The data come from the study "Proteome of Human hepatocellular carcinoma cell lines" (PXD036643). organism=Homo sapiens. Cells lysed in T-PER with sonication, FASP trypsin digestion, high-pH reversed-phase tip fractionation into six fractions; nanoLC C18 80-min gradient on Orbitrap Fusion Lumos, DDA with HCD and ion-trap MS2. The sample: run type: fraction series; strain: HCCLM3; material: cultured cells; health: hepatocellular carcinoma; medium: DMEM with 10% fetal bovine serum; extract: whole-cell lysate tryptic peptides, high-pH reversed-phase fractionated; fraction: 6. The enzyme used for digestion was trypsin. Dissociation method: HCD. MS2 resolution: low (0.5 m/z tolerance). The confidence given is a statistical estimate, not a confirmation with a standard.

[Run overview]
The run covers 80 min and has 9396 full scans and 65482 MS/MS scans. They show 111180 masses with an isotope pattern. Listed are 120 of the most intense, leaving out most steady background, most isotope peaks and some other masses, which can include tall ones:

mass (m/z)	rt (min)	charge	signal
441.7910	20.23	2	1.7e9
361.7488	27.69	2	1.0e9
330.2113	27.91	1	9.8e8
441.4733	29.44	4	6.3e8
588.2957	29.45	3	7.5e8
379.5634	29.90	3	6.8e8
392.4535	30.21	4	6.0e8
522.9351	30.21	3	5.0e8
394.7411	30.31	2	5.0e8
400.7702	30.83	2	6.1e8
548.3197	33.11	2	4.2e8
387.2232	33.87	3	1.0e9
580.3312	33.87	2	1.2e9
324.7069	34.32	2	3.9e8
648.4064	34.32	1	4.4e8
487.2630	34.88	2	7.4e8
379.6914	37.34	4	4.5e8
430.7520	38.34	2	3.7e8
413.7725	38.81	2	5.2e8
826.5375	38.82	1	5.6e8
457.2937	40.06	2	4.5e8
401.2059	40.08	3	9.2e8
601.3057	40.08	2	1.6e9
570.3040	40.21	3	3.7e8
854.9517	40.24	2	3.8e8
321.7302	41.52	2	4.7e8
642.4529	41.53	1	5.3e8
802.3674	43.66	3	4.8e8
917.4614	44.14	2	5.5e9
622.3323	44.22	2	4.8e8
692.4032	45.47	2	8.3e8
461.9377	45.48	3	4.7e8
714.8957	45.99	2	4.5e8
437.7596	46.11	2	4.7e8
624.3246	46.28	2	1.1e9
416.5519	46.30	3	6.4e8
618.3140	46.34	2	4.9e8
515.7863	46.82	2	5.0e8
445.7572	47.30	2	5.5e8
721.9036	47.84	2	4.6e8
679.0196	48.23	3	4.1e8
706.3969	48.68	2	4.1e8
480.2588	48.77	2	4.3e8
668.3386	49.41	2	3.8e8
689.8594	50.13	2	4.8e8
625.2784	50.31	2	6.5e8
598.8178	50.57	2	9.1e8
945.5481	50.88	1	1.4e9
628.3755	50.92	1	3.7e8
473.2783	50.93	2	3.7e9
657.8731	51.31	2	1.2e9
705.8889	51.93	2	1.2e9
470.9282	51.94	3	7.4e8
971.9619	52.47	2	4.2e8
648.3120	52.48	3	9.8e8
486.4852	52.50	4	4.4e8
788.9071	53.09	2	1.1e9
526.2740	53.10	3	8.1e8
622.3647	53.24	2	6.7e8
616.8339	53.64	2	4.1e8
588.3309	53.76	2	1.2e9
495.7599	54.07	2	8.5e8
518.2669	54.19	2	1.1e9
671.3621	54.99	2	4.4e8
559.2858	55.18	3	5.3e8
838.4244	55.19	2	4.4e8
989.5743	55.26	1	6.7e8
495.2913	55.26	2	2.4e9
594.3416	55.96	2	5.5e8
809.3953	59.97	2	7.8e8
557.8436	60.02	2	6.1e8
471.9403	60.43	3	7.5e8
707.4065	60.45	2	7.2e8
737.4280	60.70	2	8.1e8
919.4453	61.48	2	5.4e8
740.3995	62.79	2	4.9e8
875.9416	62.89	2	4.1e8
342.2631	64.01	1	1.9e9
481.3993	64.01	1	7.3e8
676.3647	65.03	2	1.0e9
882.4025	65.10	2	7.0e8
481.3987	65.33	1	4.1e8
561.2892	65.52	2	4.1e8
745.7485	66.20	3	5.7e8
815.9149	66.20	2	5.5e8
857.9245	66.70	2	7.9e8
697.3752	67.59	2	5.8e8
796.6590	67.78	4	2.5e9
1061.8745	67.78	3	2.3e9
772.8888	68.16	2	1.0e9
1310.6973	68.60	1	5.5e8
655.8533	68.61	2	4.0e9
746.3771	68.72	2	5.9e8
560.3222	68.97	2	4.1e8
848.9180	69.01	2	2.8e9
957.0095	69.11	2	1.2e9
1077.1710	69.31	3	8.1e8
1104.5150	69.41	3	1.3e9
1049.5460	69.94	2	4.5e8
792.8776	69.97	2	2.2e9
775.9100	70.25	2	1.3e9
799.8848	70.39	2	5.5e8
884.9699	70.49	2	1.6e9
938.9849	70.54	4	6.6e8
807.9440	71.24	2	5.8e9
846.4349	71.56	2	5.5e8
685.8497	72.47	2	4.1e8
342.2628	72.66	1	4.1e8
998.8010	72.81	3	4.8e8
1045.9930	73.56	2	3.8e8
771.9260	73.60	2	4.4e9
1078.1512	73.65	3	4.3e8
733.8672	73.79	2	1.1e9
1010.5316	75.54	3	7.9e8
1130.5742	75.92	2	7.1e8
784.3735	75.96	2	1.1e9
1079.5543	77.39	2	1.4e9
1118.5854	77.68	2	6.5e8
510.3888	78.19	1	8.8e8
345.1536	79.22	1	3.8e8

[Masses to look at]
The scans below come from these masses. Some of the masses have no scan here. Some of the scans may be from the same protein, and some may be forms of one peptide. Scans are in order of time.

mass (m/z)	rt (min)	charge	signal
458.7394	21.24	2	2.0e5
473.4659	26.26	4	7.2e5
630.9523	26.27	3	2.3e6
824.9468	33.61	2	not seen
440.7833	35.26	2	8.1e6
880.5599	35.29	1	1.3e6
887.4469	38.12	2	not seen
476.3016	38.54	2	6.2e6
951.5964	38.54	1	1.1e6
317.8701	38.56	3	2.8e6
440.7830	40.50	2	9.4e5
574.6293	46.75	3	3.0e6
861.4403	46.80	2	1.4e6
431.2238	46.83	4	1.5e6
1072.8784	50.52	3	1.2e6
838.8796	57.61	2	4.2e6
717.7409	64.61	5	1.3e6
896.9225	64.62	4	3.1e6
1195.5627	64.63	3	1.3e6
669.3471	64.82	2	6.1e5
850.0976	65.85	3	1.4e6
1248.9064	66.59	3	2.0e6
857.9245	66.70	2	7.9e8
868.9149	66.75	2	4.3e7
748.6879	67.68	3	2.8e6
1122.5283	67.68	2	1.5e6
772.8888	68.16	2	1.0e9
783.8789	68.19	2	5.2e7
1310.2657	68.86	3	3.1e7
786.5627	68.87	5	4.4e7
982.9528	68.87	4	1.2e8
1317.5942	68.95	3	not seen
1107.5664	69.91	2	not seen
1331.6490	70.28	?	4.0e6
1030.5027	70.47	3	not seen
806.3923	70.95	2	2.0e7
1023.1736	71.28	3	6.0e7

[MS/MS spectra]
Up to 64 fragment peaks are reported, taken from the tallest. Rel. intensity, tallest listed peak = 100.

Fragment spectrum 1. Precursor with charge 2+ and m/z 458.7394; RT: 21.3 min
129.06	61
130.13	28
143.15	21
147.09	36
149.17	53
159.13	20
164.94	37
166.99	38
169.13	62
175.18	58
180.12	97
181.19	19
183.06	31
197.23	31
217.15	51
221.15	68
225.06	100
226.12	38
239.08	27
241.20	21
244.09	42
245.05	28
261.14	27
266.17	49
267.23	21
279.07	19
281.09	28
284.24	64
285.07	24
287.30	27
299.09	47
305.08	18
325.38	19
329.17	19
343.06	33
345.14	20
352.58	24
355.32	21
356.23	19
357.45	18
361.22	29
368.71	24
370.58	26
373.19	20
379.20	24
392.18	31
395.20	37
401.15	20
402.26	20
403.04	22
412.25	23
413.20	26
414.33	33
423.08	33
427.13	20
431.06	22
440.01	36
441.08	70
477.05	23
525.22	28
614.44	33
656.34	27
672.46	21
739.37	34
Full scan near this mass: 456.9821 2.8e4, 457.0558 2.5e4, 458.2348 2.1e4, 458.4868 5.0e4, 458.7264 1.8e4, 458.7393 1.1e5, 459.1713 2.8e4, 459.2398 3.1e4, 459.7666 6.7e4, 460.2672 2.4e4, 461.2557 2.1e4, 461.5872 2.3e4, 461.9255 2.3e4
Peak identities: y1 = 147.09 | y2 = 284.24 | y3 = 412.25 | y4 = 525.22 | y5 = 656.34 | y6^2 = 402.26 | b2 = 261.14 | b3 = 392.18 | y1-H2O = 129.06 | y2-H2O = 266.17
First choice: LM[Oxidation]MLQHK (80%); LMM[Oxidation]LQHK (10%)
The site of the modification is ambiguous.
Protein: Kinesin-like protein KIF21A (KIF21A, Q7Z4S6)

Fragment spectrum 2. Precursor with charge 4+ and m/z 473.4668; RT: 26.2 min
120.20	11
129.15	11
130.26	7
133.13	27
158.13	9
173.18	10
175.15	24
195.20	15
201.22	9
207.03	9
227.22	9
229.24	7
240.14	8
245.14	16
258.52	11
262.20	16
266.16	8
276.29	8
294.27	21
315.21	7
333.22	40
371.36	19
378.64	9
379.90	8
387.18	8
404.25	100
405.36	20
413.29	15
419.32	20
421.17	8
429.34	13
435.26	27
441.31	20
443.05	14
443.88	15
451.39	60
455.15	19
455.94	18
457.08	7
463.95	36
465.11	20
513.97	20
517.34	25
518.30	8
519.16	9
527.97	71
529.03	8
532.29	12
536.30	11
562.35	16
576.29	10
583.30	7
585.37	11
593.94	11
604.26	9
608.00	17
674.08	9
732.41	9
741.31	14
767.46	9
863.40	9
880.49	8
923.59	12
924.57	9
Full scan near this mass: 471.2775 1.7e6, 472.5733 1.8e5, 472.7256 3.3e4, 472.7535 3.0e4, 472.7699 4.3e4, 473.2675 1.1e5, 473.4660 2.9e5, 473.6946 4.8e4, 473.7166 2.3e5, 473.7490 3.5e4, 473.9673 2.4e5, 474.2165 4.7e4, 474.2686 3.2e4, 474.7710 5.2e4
Peak identities: y1 = 175.15 | y2 = 262.20 | y3 = 333.22 | y4 = 404.25 | y5 = 517.34 | y7^2 = 419.32 | b2 = 195.20 | b3 = 294.27 | b4 = 441.31 | b5 = 604.26 | b6 = 741.31 | b6^2 = 371.36 | b7^2 = 435.26 | b8^2 = 463.95 | b9^2 = 527.97 | b10^2 = 608.00 | y1-NH3 = 158.13 | y2-NH3 = 245.14 | y3-H2O = 315.21 | a3 = 266.16 | a4 = 413.29 | imm(F) = 120.20 | y4 iso1 = 405.36 | y5 iso1 = 518.30
First choice: HGVFYHQGQC[Carbamidomethyl]C[Carbamidomethyl]IAASR (99%)
Protein: Aldehyde dehydrogenase 1A1 (ALDH1A1, P00352)

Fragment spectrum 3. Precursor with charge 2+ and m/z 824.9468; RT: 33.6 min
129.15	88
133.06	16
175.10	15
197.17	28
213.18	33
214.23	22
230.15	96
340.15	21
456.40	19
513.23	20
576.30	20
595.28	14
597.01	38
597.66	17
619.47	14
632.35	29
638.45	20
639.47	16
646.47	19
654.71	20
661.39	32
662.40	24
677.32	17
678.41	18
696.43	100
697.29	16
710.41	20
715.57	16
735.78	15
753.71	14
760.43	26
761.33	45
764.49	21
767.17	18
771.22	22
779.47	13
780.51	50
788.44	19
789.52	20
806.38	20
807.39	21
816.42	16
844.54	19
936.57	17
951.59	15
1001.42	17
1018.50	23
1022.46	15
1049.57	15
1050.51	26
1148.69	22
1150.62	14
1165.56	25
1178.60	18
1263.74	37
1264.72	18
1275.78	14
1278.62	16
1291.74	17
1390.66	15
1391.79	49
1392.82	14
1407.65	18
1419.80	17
Peak identities: y1 = 133.06 | y2 = 230.15 | y9 = 1018.50 | y10 = 1165.56 | y11 = 1278.62 | y12 = 1407.65 | y13^2 = 761.33 | b7 = 844.54 | b10^2 = 597.01 | b11 = 1291.74 | b11^2 = 646.47 | b12 = 1419.80 | y3-H2O = 340.15 | y7-NH3 = 788.44 | y9-NH3 = 1001.42 | y12-NH3 = 1390.66 | a4 = 456.40
First choice: KIELFGRPHNVQPN (99%)
Protein: N(6)-adenosine-methyltransferase catalytic subunit METTL3 (METTL3, Q86U44)

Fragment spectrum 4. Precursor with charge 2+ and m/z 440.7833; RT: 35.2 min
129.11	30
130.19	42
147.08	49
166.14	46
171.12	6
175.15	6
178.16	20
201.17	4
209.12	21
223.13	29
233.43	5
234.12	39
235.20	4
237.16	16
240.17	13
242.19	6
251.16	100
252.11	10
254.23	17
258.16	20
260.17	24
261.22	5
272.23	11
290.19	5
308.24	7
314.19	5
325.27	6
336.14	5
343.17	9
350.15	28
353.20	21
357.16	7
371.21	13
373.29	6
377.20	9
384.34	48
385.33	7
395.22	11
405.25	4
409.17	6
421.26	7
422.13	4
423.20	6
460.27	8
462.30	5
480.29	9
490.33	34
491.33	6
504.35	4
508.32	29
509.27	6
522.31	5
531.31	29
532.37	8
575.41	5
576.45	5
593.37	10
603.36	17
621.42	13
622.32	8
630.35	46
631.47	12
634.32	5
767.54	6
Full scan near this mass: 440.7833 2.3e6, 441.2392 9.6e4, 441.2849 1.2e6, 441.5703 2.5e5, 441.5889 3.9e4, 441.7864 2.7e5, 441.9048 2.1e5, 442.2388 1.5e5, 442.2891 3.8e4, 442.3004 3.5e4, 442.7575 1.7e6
Peak identities: y1 = 147.08 | y2 = 260.17 | y3 = 373.29 | y4 = 460.27 | y5 = 531.31 | y6 = 630.35 | y7 = 767.54 | y7^2 = 384.34 | b2 = 251.16 | b3 = 350.15 | b4 = 421.26 | b5 = 508.32 | b6 = 621.42 | y1-H2O = 129.11 | y2-H2O = 242.19 | b5-H2O = 490.33 | b6-H2O = 603.36 | a2 = 223.13 | a5 = 480.29 | a6 = 593.37 | b5-H2O iso1 = 491.33 | b5 iso1 = 509.27 | y5 iso1 = 532.37 | y6 iso1 = 631.47
First choice: LHVASLIK (99%)
Protein: Aldehyde dehydrogenase 1A1 (ALDH1A1, P00352)

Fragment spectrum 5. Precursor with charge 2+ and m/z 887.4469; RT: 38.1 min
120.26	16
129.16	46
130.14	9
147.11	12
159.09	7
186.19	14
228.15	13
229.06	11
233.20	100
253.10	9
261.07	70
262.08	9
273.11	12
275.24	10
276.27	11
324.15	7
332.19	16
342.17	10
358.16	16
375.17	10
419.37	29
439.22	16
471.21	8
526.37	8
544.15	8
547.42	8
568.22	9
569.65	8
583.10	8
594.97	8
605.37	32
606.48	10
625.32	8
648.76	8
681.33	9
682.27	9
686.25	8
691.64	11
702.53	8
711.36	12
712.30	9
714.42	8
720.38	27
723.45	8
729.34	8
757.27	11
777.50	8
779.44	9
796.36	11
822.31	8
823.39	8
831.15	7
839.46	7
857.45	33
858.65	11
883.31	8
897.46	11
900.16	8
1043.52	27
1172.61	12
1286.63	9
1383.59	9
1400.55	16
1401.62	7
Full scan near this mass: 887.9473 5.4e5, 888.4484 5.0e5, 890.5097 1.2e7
Peak identities: y1 = 147.11 | y2 = 275.24 | y3 = 332.19 | y4 = 419.37 | y6 = 605.37 | y7 = 720.38 | y8 = 857.45 | y9 = 1043.52 | y10 = 1172.61 | y11 = 1286.63 | y12 = 1400.55 | y14^2 = 831.15 | b2 = 261.07 | y1-H2O = 129.16 | y8-H2O = 839.46 | y12-NH3 = 1383.59 | b4-NH3 = 471.21 | b6-NH3 = 714.42 | a2 = 233.20 | imm(W) = 159.09 | y6 iso1 = 606.48 | y12 iso1 = 1401.62
First choice: IFINNEWHDSVSGKK (99%)
Protein: Aldehyde dehydrogenase 1A1 (ALDH1A1, P00352)

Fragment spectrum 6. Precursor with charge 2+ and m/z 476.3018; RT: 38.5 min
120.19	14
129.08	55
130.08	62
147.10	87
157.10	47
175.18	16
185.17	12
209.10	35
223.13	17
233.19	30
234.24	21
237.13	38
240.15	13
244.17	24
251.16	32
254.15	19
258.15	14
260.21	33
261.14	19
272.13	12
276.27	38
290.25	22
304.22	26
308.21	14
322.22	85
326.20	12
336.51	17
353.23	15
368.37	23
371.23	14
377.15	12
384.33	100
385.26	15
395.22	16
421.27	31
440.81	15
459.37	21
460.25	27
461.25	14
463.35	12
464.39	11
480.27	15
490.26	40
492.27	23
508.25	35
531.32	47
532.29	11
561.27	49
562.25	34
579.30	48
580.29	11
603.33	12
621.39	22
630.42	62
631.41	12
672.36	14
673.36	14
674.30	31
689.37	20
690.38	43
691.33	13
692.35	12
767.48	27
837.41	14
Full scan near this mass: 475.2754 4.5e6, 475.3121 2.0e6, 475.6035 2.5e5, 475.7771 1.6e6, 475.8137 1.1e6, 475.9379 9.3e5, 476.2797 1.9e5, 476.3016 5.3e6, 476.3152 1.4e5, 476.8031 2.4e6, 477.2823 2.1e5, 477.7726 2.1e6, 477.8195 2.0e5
Against scan 4, the neutral mass is about 71.04 Da heavier. Recurring here: scan 4's y1, y2, y4, y5, y6, y7 and y7^2. Moved by the same mass: scan 4's b2 to 322.22 (b3 here), b3 to 421.27 (b4 here), b4 to 492.27 (b5 here), b5 to 579.30 (b6 here).
Peak identities: y1 = 147.10 | y2 = 260.21 | y4 = 460.25 | y5 = 531.32 | y6 = 630.42 | y7 = 767.48 | y7^2 = 384.33 | y8^2 = 440.81 | b2 = 185.17 | b3 = 322.22 | b4 = 421.27 | b5 = 492.27 | b6 = 579.30 | y1-H2O = 129.08 | b3-H2O = 304.22 | b6-H2O = 561.27 | a2 = 157.10 | y5 iso1 = 532.29 | b6 iso1 = 580.29 | y6 iso1 = 631.41
First choice: ALHVASLIK (99%)
Protein: Aldehyde dehydrogenase 1A1 (ALDH1A1, P00352)

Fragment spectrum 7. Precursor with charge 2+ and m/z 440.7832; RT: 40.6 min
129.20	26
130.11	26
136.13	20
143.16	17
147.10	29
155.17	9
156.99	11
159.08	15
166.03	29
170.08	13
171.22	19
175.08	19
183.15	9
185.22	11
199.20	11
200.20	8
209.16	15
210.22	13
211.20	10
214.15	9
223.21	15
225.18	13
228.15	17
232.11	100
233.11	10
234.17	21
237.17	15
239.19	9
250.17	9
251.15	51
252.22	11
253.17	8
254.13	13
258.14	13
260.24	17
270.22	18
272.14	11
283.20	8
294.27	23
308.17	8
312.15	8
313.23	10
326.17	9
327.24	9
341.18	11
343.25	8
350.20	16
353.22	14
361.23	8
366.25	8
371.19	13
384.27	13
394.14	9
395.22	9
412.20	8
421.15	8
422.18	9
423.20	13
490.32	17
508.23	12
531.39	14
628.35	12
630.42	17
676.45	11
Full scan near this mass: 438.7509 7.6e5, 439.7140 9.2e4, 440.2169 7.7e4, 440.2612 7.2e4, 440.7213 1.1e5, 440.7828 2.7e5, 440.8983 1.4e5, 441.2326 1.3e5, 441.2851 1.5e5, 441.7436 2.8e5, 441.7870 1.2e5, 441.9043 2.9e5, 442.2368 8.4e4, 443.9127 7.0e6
Same precursor as scan 4, but 5 min later. The peaks in common include that scan's b2, b3, b5, y1, y2, y5 and y6.
Peak identities: y1 = 147.10 | y2 = 260.24 | y5 = 531.39 | y6 = 630.42 | b2 = 251.15 | b3 = 350.20 | b5 = 508.23 | b5-H2O = 490.32 | a2 = 223.21
First choice: LHVASLIK (99%)
Protein: Aldehyde dehydrogenase 1A1 (ALDH1A1, P00352)

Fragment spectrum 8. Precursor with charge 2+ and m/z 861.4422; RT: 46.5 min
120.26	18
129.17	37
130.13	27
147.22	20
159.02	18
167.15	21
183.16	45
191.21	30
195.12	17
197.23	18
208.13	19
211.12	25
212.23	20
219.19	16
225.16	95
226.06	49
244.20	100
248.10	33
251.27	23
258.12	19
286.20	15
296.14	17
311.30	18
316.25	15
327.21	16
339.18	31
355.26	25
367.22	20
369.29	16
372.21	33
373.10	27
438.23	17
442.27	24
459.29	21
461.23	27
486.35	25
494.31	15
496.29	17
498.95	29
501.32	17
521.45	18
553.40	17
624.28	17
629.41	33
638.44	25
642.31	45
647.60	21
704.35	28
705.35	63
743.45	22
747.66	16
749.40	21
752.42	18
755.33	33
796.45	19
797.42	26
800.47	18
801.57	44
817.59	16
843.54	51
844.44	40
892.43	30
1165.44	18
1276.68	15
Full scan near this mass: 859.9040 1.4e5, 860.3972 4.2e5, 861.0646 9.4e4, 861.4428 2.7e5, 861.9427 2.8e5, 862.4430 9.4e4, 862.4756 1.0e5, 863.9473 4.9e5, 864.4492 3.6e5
Peak identities: y1 = 147.22 | y2 = 248.10 | y4 = 442.27 | y6 = 642.31 | y7 = 755.33 | y8 = 892.43 | y10 = 1165.44 | y11^2 = 647.60 | y13^2 = 752.42 | b2 = 219.19 | b3 = 316.25 | y1-H2O = 129.17 | y3-H2O = 367.22 | y6-H2O = 624.28 | a2 = 191.21 | imm(F) = 120.26
First choice: AFPLQC[Carbamidomethyl]IHIAEGHTK (99%)
Protein: Kinesin-like protein KIF21A (KIF21A, Q7Z4S6)

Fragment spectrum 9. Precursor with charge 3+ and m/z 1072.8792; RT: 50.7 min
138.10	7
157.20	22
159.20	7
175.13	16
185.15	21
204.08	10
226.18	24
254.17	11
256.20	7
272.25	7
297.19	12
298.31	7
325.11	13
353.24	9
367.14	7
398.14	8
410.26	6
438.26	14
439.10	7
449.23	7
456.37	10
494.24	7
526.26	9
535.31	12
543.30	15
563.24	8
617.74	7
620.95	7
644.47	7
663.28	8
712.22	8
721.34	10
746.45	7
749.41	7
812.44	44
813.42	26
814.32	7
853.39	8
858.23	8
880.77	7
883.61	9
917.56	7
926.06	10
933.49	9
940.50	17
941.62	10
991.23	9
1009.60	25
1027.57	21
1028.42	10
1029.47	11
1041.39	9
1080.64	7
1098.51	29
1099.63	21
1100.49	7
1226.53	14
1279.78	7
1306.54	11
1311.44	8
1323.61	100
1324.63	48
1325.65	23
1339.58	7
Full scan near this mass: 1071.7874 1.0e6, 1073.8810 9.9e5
Peak identities: y1 = 175.13 | y5 = 543.30 | y5^2 = 272.25 | y6 = 644.47 | y8 = 812.44 | y9 = 883.61 | y10 = 940.50 | y11 = 1027.57 | y12 = 1098.51 | y13 = 1226.53 | y14 = 1323.61 | b2 = 185.15 | b5 = 456.37 | y5-NH3 = 526.26 | y11-H2O = 1009.60 | y12-H2O = 1080.64 | b5-H2O = 438.26 | imm(W) = 159.20 | y8 iso1 = 813.42 | y10 iso1 = 941.62 | y11 iso1 = 1028.42 | y12 iso1 = 1099.63 | y14 iso1 = 1324.63
First choice: ALLGTVNGGPQHWHDGPGVPQASGAPATPSALR (90%)
Protein: Zinc transporter ZIP1 (SLC39A1, Q9NY26)

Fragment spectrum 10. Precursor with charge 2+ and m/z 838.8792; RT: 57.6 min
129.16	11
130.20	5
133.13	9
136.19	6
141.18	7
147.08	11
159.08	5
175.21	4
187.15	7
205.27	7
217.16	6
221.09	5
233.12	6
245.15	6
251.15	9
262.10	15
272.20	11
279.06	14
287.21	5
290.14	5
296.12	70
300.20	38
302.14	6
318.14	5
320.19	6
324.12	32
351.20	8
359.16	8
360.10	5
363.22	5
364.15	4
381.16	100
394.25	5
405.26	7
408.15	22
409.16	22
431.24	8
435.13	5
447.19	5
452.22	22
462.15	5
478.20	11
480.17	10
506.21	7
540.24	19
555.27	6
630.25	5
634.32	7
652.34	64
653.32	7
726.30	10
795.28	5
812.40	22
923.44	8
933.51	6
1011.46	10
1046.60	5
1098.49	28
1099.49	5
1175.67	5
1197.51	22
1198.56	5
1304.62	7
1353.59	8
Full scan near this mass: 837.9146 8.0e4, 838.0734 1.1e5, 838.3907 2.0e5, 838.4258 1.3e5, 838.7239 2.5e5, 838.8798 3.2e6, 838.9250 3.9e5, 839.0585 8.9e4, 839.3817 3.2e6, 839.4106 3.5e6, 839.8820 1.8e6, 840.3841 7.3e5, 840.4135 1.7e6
Peak identities: y1 = 147.08 | y3 = 351.20 | y4 = 408.15 | y5 = 555.27 | y6 = 652.34 | y7 = 812.40 | y9 = 1011.46 | y9^2 = 506.21 | y10 = 1098.49 | y11 = 1197.51 | y13 = 1353.59 | b2 = 324.12 | b3 = 381.16 | b4 = 480.17 | y1-H2O = 129.16 | y6-H2O = 634.32 | y7-NH3 = 795.28 | y8-NH3 = 923.44 | b3-H2O = 363.22 | b4-H2O = 462.15 | a1 = 133.13 | a2 = 296.12 | a4 = 452.22 | imm(Y) = 136.19 | y6 iso1 = 653.32 | y10 iso1 = 1099.49 | y11 iso1 = 1198.56
First choice: C[Carbamidomethyl]YGVVSAQC[Carbamidomethyl]PFGGFK (99%)
Protein: Aldehyde dehydrogenase 1A1 (ALDH1A1, P00352)

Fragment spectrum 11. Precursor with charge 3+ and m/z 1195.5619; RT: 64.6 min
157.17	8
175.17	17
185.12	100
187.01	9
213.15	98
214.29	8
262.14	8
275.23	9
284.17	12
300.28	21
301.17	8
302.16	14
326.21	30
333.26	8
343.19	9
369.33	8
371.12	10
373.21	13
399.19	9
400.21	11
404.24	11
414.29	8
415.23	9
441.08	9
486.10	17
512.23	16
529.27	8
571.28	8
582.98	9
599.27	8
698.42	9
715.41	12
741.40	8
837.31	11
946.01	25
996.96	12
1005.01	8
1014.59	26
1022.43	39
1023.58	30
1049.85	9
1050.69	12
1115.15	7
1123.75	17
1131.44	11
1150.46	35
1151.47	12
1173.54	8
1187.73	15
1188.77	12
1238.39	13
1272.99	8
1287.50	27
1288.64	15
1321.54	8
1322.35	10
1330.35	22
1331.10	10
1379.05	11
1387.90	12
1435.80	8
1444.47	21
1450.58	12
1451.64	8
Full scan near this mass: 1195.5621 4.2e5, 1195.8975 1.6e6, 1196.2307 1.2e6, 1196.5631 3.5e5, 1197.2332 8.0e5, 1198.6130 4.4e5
Relative to scan 2, the neutral mass is about 1693.83 Da heavier. The peaks in common include that scan's y1, y2, y3 and y4.
Peak identities: y1 = 175.17 | y2 = 262.14 | y3 = 333.26 | y4 = 404.24 | y7 = 837.31 | y9 = 1022.43 | y10 = 1150.46 | y11 = 1287.50 | y12 = 1450.58 | y16^2 = 946.01 | y17^2 = 1014.59 | y18^2 = 1049.85 | y19^2 = 1123.75 | y23^2 = 1330.35 | y24^2 = 1387.90 | y25^2 = 1444.47 | b2 = 213.15 | b3 = 326.21 | b5 = 512.23 | b7 = 698.42 | y1-H2O = 157.17 | a2 = 185.12 | a4 = 369.33 | y22^2 or b23-H2O^2 = 1272.99 | y9 iso1 = 1023.58 | y10 iso1 = 1151.47 | y11 iso1 = 1288.64 | y12 iso1 = 1451.64
First choice: IVLADADLDNAVEFAHHGVFYHQGQC[Carbamidomethyl]C[Carbamidomethyl]IAASR (99%)
Protein: Aldehyde dehydrogenase 1A1 (ALDH1A1, P00352)

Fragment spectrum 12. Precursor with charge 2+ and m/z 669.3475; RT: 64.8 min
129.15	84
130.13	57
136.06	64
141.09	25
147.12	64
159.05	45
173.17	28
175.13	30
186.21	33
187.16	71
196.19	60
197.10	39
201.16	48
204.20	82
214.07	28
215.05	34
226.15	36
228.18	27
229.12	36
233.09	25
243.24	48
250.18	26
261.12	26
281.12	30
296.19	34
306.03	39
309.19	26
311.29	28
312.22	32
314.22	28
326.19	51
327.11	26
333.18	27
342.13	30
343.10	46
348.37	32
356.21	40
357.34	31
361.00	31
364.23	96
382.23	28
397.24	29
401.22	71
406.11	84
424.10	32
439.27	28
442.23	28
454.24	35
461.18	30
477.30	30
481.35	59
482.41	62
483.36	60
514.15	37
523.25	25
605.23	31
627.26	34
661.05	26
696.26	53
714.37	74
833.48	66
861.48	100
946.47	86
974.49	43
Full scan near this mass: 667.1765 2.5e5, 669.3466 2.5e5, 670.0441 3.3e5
Peak identities: y1 = 147.12 | y2 = 204.20 | y3 = 364.23 | y4 = 477.30 | y6^2 = 356.21 | b3 = 401.22 | b4 = 514.15 | b5^2 = 314.22 | b6 = 714.37 | b7 = 861.48 | b8 = 974.49 | a1 = 129.15
First choice: REDLISFLC[Carbamidomethyl]GK (99%)
Protein: HUWE1-associated protein modifying stress responses 1 (HAPSTR1, Q14CZ0) (or a close relative)

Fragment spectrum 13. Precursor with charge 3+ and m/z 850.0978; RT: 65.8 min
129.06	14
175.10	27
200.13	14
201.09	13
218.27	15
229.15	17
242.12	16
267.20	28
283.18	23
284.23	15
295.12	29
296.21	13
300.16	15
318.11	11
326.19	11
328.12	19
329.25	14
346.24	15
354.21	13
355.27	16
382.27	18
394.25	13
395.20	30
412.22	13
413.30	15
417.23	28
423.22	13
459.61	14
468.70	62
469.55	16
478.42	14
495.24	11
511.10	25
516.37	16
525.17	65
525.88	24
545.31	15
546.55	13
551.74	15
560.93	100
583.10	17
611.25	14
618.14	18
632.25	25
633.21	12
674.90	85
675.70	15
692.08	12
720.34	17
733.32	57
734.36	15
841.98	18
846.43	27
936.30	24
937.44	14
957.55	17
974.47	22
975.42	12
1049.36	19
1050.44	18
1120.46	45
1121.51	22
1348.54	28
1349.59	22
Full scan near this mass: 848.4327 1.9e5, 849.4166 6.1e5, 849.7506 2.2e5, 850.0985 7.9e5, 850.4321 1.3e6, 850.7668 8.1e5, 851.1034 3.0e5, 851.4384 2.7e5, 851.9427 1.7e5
Peak identities: y3 = 346.24 | y4 = 417.23 | y5 = 545.31 | y6 = 632.25 | y7 = 733.32 | y8 = 846.43 | y9 = 974.47 | b2 = 229.15 | b4 = 423.22 | b5 = 583.10 | b6 = 720.34 | b8 = 936.30 | b8^2 = 468.70 | b9 = 1049.36 | b9^2 = 525.17 | b10 = 1120.46 | b10^2 = 560.93 | b12 = 1348.54 | b12^2 = 674.90 | y1-H2O = 129.06 | y2-H2O = 200.13 | y3-H2O = 328.12 | a4 or b7-H2O^2 = 395.20 | y6 iso1 = 633.21 | y7 iso1 = 734.36 | b8 iso1 = 937.44 | y9 iso1 = 975.42 | b10 iso1 = 1121.51 | b12 iso1 = 1349.59
First choice: LDGHC[Carbamidomethyl]HSELAIDIIQITSQAQAK (99%)
Protein: Tumor necrosis factor alpha-induced protein 2 (TNFAIP2, Q03169)

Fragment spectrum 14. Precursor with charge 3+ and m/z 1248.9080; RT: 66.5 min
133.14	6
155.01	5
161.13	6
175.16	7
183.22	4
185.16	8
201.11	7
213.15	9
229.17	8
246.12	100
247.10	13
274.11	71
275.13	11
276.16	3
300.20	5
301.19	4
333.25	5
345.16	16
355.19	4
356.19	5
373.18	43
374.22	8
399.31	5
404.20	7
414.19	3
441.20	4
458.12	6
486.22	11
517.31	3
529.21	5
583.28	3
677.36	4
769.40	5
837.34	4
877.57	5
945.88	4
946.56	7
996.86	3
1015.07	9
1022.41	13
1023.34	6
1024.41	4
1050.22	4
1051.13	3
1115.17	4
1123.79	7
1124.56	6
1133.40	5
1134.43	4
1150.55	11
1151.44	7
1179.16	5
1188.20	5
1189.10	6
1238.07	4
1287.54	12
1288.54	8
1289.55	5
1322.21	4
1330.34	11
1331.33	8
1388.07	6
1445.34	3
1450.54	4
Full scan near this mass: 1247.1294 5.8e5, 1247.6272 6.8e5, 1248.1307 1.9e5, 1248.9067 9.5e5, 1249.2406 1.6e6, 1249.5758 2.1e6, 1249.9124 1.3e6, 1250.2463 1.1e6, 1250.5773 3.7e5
Against scan 11, the neutral mass is about 160.04 Da heavier. Shared peaks include scan 11's y4, y7, y9, y10, y11, y12, y16^2 and y23^2. Shifted by that mass: scan 11's b2 to 373.18 (b3 here), b3 to 486.22 (b4 here).
Peak identities: y1 = 175.16 | y3 = 333.25 | y4 = 404.20 | y5 = 517.31 | y6 = 677.36 | y7 = 837.34 | y9 = 1022.41 | y10 = 1150.55 | y11 = 1287.54 | y12 = 1450.54 | y15^2 = 877.57 | y16^2 = 945.88 | y20^2 = 1188.20 | y23^2 = 1330.34 | b2 = 274.11 | b3 = 373.18 | b4 = 486.22 | b3-H2O = 355.19 | a2 = 246.12 | a3 = 345.16 | b3 iso1 = 374.22 | y9 iso1 = 1023.34 | y10 iso1 = 1151.44 | y11 iso1 = 1288.54
First choice: C[Carbamidomethyl]IVLADADLDNAVEFAHHGVFYHQGQC[Carbamidomethyl]C[Carbamidomethyl]IAASR (98%)
Protein: Aldehyde dehydrogenase 1A1 (ALDH1A1, P00352)

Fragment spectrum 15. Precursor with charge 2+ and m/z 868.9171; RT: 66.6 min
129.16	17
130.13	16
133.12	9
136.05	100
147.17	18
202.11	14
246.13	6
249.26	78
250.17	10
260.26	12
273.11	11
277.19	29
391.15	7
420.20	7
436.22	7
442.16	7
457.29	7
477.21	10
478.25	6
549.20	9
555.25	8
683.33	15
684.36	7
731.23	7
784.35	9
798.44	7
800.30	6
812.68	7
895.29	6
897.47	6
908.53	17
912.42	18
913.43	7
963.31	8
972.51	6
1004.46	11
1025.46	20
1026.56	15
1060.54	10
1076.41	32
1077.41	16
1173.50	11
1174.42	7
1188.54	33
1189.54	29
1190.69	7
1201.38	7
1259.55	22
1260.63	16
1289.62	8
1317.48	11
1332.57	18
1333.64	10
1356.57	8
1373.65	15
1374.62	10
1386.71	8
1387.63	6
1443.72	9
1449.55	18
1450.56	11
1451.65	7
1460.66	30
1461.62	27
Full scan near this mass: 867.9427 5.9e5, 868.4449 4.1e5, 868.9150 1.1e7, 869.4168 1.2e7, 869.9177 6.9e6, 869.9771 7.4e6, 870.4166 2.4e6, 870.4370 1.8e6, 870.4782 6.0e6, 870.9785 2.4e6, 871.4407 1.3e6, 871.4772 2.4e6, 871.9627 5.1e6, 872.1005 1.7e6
Peak identities: y1 = 147.17 | y2 = 260.26 | y3 = 420.20 | y4 = 477.21 | y7 = 798.44 | y8 = 912.42 | y9 = 1025.46 | y10 = 1188.54 | y11 = 1259.55 | y12 = 1373.65 | y13 = 1460.66 | b2 = 277.19 | b4 = 478.25 | b5 = 549.20 | b9 = 1076.41 | b11 = 1260.63 | b12 = 1317.48 | y1-H2O = 129.16 | y8-NH3 = 895.29 | y12-NH3 = 1356.57 | y13-NH3 = 1443.72 | a2 = 249.26 | a12 = 1289.62 | imm(Y) = 136.05 | y8 iso1 = 913.43 | y9 iso1 = 1026.56 | b9 iso1 = 1077.41 | y12 iso1 = 1374.62 | y13 iso1 = 1461.62
First choice: LYSNAYLNDLAGC[Carbamidomethyl]IK plus a sodium ion in place of a proton (+21.982 Da), site not determined (90%)
Protein: Aldehyde dehydrogenase 1A1 (ALDH1A1, P00352)

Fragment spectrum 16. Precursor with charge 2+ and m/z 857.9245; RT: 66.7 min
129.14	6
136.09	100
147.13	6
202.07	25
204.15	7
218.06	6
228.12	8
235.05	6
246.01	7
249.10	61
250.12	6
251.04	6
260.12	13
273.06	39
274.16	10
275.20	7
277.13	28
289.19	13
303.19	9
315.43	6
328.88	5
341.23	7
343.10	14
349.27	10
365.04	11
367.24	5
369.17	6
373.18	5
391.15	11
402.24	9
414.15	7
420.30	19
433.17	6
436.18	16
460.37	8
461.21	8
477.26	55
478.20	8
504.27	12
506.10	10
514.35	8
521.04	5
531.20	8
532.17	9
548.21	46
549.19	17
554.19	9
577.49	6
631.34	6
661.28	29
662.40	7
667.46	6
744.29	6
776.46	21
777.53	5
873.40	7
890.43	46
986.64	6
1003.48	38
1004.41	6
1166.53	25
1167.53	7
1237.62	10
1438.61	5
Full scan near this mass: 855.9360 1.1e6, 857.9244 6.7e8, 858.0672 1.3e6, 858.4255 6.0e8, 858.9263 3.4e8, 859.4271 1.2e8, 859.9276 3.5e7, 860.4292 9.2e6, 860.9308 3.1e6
Compared with scan 15, the neutral mass is about 21.99 Da lighter. The peaks in common include scan 15's b2, b4, b5, y1, y2, y3 and y4. Shifted by that mass: that scan's y7 to 776.46, y8 to 890.43, y9 to 1003.48, y10 to 1166.53, y11 to 1237.62.
Peak identities: y1 = 147.13 | y2 = 260.12 | y3 = 420.30 | y4 = 477.26 | y5 = 548.21 | y6 = 661.28 | y7 = 776.46 | y8 = 890.43 | y9 = 1003.48 | y10 = 1166.53 | y11 = 1237.62 | b2 = 277.13 | b4 = 478.20 | b5 = 549.19 | b10 = 1167.53 | y1-H2O = 129.14 | y3-H2O = 402.24 | y8-NH3 = 873.40 | b4-NH3 = 461.21 | b5-NH3 = 532.17 | a2 = 249.10 | imm(Y) = 136.09 | y6 iso1 = 662.40 | y7 iso1 = 777.53 | y9 iso1 = 1004.41
First choice: LYSNAYLNDLAGC[Carbamidomethyl]IK (99%)
Protein: Aldehyde dehydrogenase 1A1 (ALDH1A1, P00352)

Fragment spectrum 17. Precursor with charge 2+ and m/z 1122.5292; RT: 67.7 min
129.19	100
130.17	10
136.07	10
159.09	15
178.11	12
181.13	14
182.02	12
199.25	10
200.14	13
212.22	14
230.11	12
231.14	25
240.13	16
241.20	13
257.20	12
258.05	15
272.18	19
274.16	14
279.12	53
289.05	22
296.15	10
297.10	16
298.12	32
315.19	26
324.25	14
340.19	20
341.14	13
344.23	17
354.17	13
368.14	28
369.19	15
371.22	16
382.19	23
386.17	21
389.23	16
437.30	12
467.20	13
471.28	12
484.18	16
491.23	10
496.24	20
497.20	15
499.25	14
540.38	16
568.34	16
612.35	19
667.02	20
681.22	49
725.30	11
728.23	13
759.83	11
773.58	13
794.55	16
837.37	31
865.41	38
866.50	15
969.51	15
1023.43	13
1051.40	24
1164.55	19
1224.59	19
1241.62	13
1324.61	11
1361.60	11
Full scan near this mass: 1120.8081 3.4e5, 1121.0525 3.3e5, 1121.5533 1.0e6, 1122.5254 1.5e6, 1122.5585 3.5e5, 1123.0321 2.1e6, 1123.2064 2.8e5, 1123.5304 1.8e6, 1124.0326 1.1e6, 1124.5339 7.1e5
Peak identities: y2 = 279.12 | y10^2 = 681.22 | b2 = 258.05 | b3 = 315.19 | b4 = 386.17 | b12 = 1241.62 | y3-H2O = 389.23 | b2-H2O = 240.13 | b3-H2O = 297.10 | b3-NH3 = 298.12 | b4-H2O = 368.14 | b5-H2O = 496.24 | b12-NH3 = 1224.59 | b13-NH3 = 1361.60 | a2 = 230.11 | imm(Y) = 136.07 | imm(W) = 159.09
First choice: QEGAKPTGDLPFHWIC[Carbamidomethyl]QPY (99%)
Protein: tRNA-dihydrouridine(16/17) synthase [NAD(P)(+)]-like (DUS1L, Q6P1R4)

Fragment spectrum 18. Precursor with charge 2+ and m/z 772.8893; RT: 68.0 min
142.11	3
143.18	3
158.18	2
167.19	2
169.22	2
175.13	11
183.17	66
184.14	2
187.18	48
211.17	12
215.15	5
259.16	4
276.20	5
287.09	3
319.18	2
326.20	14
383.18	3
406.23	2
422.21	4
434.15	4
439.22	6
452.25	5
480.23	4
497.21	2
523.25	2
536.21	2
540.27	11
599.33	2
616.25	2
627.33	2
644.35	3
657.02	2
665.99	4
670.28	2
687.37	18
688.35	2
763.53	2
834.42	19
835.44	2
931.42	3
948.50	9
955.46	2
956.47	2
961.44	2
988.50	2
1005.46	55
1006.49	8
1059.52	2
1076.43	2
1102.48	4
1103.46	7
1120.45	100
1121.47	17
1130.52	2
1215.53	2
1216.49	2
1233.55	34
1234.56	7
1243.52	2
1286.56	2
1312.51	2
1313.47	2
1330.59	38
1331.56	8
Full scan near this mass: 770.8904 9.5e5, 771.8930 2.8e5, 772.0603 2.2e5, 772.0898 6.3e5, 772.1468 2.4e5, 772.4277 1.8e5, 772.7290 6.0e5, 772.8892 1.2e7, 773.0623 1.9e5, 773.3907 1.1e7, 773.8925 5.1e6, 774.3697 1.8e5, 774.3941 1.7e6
Peak identities: y1 = 175.13 | y2 = 276.20 | y3 = 439.22 | y5 = 687.37 | y6 = 834.42 | y7 = 948.50 | y8 = 1005.46 | y9 = 1120.45 | y10 = 1233.55 | y11 = 1330.59 | y11^2 = 665.99 | b2 = 215.15 | y2-NH3 = 259.16 | y3-NH3 = 422.21 | y5-NH3 = 670.28 | y7-NH3 = 931.42 | y9-H2O = 1102.48 | y9-NH3 = 1103.46 | y10-H2O = 1215.53 | y10-NH3 = 1216.49 | a2 = 187.18 | y4 or b5 = 540.27 | y5 iso1 = 688.35 | y6 iso1 = 835.44 | y8 iso1 = 1006.49 | y9 iso1 = 1121.47 | y10 iso1 = 1234.56 | y11 iso1 = 1331.56
First choice: TIPIDGNFFTYTR (99%)
Protein: Aldehyde dehydrogenase 1A1 (ALDH1A1, P00352)

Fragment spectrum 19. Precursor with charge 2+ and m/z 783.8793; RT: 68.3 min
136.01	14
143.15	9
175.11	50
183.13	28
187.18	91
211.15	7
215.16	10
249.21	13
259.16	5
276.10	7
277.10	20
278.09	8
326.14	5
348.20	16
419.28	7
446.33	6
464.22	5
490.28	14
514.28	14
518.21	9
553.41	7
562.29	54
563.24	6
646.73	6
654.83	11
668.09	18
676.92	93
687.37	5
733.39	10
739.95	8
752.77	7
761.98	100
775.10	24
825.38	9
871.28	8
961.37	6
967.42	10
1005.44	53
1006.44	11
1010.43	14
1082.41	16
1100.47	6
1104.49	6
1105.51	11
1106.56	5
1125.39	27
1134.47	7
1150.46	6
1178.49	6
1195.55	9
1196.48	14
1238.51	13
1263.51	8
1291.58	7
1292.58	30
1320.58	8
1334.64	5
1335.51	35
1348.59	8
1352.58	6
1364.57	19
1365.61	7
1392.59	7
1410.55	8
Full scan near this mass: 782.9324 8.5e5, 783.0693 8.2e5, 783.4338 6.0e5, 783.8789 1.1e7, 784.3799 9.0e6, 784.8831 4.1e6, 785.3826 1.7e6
Against scan 18, the neutral mass is about 21.98 Da heavier. The peaks in common include scan 18's b2, y1, y2, y5 and y8. Shifted by that mass, divided by the ion's charge: scan 18's y11 to 1352.58, y11^2 to 676.92.
Peak identities: y1 = 175.11 | y2 = 276.10 | y5 = 687.37 | y8 = 1005.44 | y11 = 1352.58 | y11^2 = 676.92 | b2 = 215.16 | b5 = 562.29 | b7 = 733.39 | b11 = 1291.58 | b12 = 1392.59 | y2-NH3 = 259.16 | y9-NH3 = 1125.39 | y10-NH3 = 1238.51 | y11-H2O = 1334.64 | y11-NH3 = 1335.51 | y11-H2O^2 = 668.09 | b9-NH3 = 1010.43 | a2 = 187.18 | a10 = 1100.47 | a11 = 1263.51 | a12 = 1364.57 | precursor-H2O^2 = 775.10 | imm(Y) = 136.01 | b5 iso1 = 563.24 | y8 iso1 = 1006.44
First choice: TIPIDGNFFTYTR and a sodium ion in place of a proton (+21.982 Da), position not fixed by the fragments (90%)
Protein: Aldehyde dehydrogenase 1A1 (ALDH1A1, P00352)

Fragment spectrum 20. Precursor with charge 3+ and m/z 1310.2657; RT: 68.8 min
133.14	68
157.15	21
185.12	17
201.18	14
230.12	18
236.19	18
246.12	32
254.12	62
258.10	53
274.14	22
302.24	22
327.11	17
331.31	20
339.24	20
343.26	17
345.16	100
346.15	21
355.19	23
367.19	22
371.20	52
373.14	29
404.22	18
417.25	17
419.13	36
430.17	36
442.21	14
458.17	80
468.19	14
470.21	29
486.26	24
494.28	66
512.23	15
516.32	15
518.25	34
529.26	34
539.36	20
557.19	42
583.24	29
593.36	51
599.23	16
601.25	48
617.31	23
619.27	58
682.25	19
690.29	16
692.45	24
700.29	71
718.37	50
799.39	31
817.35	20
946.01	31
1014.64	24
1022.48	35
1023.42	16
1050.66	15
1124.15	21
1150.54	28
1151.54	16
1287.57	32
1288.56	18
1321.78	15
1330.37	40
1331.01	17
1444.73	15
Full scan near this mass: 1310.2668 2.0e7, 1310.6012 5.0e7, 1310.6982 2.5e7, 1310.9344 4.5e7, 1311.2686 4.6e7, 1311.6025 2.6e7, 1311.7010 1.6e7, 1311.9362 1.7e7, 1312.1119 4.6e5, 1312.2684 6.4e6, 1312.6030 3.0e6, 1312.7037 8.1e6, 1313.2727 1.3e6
Compared with scan 14, this peptide measures about 184.07 Da heavier. Shared peaks include that scan's y4, y9, y10, y11, y16^2 and y23^2. Moved by the same mass: scan 14's b2 to 458.17 (b4 here), b3 to 557.19 (b5 here).
Peak identities: y4 = 404.22 | y6^2 = 339.24 | y7^2 = 419.13 | y9 = 1022.48 | y10 = 1150.54 | y11 = 1287.57 | y13^2 = 799.39 | y16^2 = 946.01 | y17^2 = 1014.64 | y18^3 = 700.29 | y23^2 = 1330.37 | b2 = 185.12 | b3 = 345.16 | b4 = 458.17 | b5 = 557.19 | b24^2 = 1321.78 | b3-H2O = 327.11 | b5-H2O = 539.36 | a5 = 529.26 | a2 or y1-H2O = 157.15 | y9 iso1 = 1023.42 | y10 iso1 = 1151.54 | y11 iso1 = 1288.56
First choice: SPC[Carbamidomethyl]IVLADADLDNAVEFAHHGVFYHQGQC[Carbamidomethyl]C[Carbamidomethyl]IAASR (90%)
Protein: Aldehyde dehydrogenase 1A1 (ALDH1A1, P00352)

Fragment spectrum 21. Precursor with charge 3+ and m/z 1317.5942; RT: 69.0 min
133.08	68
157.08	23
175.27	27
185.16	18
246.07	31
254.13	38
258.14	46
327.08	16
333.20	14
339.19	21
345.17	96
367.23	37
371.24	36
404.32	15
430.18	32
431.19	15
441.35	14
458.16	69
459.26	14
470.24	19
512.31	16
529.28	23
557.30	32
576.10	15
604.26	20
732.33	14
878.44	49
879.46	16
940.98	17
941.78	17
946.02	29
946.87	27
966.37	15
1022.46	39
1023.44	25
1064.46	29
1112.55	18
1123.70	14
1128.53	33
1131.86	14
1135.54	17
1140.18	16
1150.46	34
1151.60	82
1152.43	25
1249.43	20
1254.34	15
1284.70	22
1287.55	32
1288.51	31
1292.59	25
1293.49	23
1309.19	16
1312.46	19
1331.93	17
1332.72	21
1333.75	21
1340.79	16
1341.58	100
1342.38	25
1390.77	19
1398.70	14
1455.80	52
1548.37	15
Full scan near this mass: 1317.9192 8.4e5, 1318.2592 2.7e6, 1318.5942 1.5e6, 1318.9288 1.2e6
Peak identities: y1 = 175.27 | y3 = 333.20 | y4 = 404.32 | y6^2 = 339.19 | y9 = 1022.46 | y10 = 1150.46 | y11 = 1287.55 | y16^2 = 946.02 | y19^2 = 1123.70 | y24^2 = 1398.70 | y27^2 = 1548.37 | b2 = 185.16 | b3 = 345.17 | b4 = 458.16 | b5 = 557.30 | b7^2 = 371.24 | b12 = 1292.59 | b24^2 = 1332.72 | b3-H2O = 327.08 | a4 = 430.18 | a5 = 529.28 | a2 or y1-H2O = 157.08 | b4 iso1 = 459.26 | y9 iso1 = 1023.44 | y11 iso1 = 1288.51 | b12 iso1 = 1293.49
First choice: SPC[Carbamidomethyl]IVLADADLDNAVEFAHHGVFYHQGQC[Carbamidomethyl]C[Carbamidomethyl]IAASR, carrying a sodium ion in place of a proton (+21.982 Da) at an undetermined site (40%)
Protein: Aldehyde dehydrogenase 1A1 (ALDH1A1, P00352), if the peptide is right

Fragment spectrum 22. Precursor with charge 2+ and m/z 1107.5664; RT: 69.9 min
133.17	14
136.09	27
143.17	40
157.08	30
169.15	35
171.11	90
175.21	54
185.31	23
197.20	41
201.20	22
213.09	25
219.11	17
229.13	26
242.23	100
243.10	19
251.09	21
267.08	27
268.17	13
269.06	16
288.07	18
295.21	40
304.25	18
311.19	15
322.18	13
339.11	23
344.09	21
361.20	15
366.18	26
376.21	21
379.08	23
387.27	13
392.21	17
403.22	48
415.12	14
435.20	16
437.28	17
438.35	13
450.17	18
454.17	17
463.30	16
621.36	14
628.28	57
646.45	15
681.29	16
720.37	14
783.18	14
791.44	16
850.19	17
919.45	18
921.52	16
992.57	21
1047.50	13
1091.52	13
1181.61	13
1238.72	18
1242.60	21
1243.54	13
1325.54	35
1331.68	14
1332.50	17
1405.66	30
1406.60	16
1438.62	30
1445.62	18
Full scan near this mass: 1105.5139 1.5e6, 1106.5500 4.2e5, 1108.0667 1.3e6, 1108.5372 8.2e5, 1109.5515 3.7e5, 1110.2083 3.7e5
Peak identities: y1 = 175.21 | y2 = 304.25 | y3 = 403.22 | y5 = 646.45 | y7 = 919.45 | y8 = 1047.50 | y11 = 1331.68 | y12 = 1445.62 | b2 = 171.11 | b3 = 242.23 | y1-H2O = 157.08 | a2 = 143.17
First choice: AVAIPVFANGNIQC[Carbamidomethyl]LQDVER (99%)
Protein: tRNA-dihydrouridine(16/17) synthase [NAD(P)(+)]-like (DUS1L, Q6P1R4)

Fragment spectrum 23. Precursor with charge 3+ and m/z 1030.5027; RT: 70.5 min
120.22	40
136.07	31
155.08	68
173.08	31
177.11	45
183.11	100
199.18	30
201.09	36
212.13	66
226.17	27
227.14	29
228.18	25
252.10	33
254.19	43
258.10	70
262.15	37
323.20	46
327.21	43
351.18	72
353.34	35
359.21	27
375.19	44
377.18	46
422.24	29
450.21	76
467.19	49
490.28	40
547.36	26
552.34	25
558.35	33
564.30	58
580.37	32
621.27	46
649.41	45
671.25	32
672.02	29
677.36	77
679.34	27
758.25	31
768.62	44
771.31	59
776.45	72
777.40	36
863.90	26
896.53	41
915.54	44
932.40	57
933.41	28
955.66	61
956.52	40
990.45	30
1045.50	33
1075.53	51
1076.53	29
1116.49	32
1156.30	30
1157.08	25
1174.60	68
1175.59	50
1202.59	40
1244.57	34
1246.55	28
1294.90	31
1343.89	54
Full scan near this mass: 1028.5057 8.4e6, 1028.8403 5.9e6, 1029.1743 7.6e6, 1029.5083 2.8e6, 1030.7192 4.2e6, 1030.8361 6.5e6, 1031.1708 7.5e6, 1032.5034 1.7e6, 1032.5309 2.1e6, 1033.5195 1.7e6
Peak identities: no ion series assigned
First choice: not identified

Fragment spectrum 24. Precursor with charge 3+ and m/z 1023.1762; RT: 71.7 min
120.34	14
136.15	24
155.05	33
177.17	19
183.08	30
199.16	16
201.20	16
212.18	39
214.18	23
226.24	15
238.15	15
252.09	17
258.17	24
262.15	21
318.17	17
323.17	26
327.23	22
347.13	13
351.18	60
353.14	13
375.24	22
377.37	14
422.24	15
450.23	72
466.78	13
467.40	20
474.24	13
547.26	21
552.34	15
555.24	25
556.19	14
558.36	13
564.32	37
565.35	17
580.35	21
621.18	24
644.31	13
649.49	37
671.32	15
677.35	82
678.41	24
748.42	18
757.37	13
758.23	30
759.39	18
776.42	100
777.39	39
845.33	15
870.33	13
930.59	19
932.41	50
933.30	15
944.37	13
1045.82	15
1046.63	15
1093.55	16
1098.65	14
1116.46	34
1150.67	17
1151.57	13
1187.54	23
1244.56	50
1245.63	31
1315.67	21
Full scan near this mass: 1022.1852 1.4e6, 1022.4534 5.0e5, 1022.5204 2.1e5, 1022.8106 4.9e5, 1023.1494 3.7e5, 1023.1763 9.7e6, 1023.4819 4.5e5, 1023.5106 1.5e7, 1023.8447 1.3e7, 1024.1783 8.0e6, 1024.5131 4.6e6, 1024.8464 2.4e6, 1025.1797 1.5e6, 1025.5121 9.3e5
Peak identities: y2 = 262.15 | y3 = 375.24 | y5 = 621.18 | y6 = 758.23 | y7 = 845.33 | y8 = 932.41 | y8^2 = 466.78 | y10 = 1116.46 | y11 = 1187.54 | y12 = 1244.56 | y13 = 1315.67 | y15^2 = 757.37 | y19^2 = 944.37 | b2 = 201.20 | b3 = 258.17 | y15-H2O^2 = 748.42 | b2-H2O = 183.08 | a5 = 474.24 | imm(Y) = 136.15 | y6 iso1 = 759.39 | y8 iso1 = 933.30 | y12 iso1 = 1245.63
First choice: EAGFPPGVVNIVPGYGPTAGAAISSHMDIDK (99%)
Protein: Aldehyde dehydrogenase 1A1 (ALDH1A1, P00352)

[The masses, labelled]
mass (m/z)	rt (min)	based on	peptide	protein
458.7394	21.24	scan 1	LM[Oxidation]MLQHK (site uncertain)	KIF21A
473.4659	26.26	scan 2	HGVFYHQGQC[Carbamidomethyl]C[Carbamidomethyl]IAASR	ALDH1A1
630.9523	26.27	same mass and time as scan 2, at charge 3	HGVFYHQGQC[Carbamidomethyl]C[Carbamidomethyl]IAASR	ALDH1A1
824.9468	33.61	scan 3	KIELFGRPHNVQPN	METTL3
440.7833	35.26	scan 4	LHVASLIK	ALDH1A1
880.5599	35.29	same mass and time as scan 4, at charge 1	LHVASLIK	ALDH1A1
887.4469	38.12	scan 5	IFINNEWHDSVSGKK	ALDH1A1
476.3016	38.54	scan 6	ALHVASLIK	ALDH1A1
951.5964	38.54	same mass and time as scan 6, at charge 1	ALHVASLIK	ALDH1A1
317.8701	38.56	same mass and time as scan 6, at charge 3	ALHVASLIK	ALDH1A1
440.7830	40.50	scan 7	LHVASLIK	ALDH1A1
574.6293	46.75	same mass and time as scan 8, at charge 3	AFPLQC[Carbamidomethyl]IHIAEGHTK	KIF21A
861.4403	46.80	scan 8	AFPLQC[Carbamidomethyl]IHIAEGHTK	KIF21A
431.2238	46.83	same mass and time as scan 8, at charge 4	AFPLQC[Carbamidomethyl]IHIAEGHTK	KIF21A
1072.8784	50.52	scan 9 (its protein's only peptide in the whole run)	ALLGTVNGGPQHWHDGPGVPQASGAPATPSALR	SLC39A1 (rests on one peptide)
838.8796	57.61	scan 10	C[Carbamidomethyl]YGVVSAQC[Carbamidomethyl]PFGGFK	ALDH1A1
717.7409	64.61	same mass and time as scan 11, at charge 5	IVLADADLDNAVEFAHHGVFYHQGQC[Carbamidomethyl]C[Carbamidomethyl]IAASR	ALDH1A1
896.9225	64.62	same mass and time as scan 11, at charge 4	IVLADADLDNAVEFAHHGVFYHQGQC[Carbamidomethyl]C[Carbamidomethyl]IAASR	ALDH1A1
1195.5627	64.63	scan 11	IVLADADLDNAVEFAHHGVFYHQGQC[Carbamidomethyl]C[Carbamidomethyl]IAASR	ALDH1A1
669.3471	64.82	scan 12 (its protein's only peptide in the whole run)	REDLISFLC[Carbamidomethyl]GK	HAPSTR1 (or a close relative) (rests on one peptide)
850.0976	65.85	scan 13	LDGHC[Carbamidomethyl]HSELAIDIIQITSQAQAK	TNFAIP2
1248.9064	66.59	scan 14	C[Carbamidomethyl]IVLADADLDNAVEFAHHGVFYHQGQC[Carbamidomethyl]C[Carbamidomethyl]IAASR	ALDH1A1
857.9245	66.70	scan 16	LYSNAYLNDLAGC[Carbamidomethyl]IK	ALDH1A1
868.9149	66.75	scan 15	LYSNAYLNDLAGC[Carbamidomethyl]IK with a sodium ion in place of a proton (+21.982 Da); the site is not settled	ALDH1A1
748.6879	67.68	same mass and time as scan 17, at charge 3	QEGAKPTGDLPFHWIC[Carbamidomethyl]QPY	DUS1L
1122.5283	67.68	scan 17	QEGAKPTGDLPFHWIC[Carbamidomethyl]QPY	DUS1L
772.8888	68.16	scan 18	TIPIDGNFFTYTR	ALDH1A1
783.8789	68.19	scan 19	TIPIDGNFFTYTR + a sodium ion in place of a proton (+21.982 Da) (site open)	ALDH1A1
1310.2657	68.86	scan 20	SPC[Carbamidomethyl]IVLADADLDNAVEFAHHGVFYHQGQC[Carbamidomethyl]C[Carbamidomethyl]IAASR	ALDH1A1
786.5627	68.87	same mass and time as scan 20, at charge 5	SPC[Carbamidomethyl]IVLADADLDNAVEFAHHGVFYHQGQC[Carbamidomethyl]C[Carbamidomethyl]IAASR	ALDH1A1
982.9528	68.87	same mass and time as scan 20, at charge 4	SPC[Carbamidomethyl]IVLADADLDNAVEFAHHGVFYHQGQC[Carbamidomethyl]C[Carbamidomethyl]IAASR	ALDH1A1
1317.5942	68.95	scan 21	SPC[Carbamidomethyl]IVLADADLDNAVEFAHHGVFYHQGQC[Carbamidomethyl]C[Carbamidomethyl]IAASR and a sodium ion in place of a proton (+21.982 Da), position not fixed by the fragments (only a guess)	ALDH1A1, if the peptide is right
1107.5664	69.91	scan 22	AVAIPVFANGNIQC[Carbamidomethyl]LQDVER	DUS1L
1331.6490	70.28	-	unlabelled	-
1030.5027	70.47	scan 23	unlabelled	-
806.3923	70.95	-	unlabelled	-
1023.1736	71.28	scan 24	EAGFPPGVVNIVPGYGPTAGAAISSHMDIDK	ALDH1A1

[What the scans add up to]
- Scans 1 and 8: 2 peptides of Kinesin-like protein KIF21A (KIF21A, Q7Z4S6). These scans cover residues 682-688 and 1334-1348 of its 1674 residues.
- Scans 2, 4, 5, 6, 7, 10, 11, 14, 15, 16, 18, 19, 20 and 24: 11 peptides of Aldehyde dehydrogenase 1A1 (ALDH1A1, P00352). These scans cover residues 23-37, 114-128, 144-156, 202-241, 274-308 and 456-470 of its 501 residues. Scan 21 may belong here too.
- Scans 17 and 22: 2 peptides of tRNA-dihydrouridine(16/17) synthase [NAD(P)(+)]-like (DUS1L, Q6P1R4). These scans cover residues 200-219 and 319-337 of its 473 residues.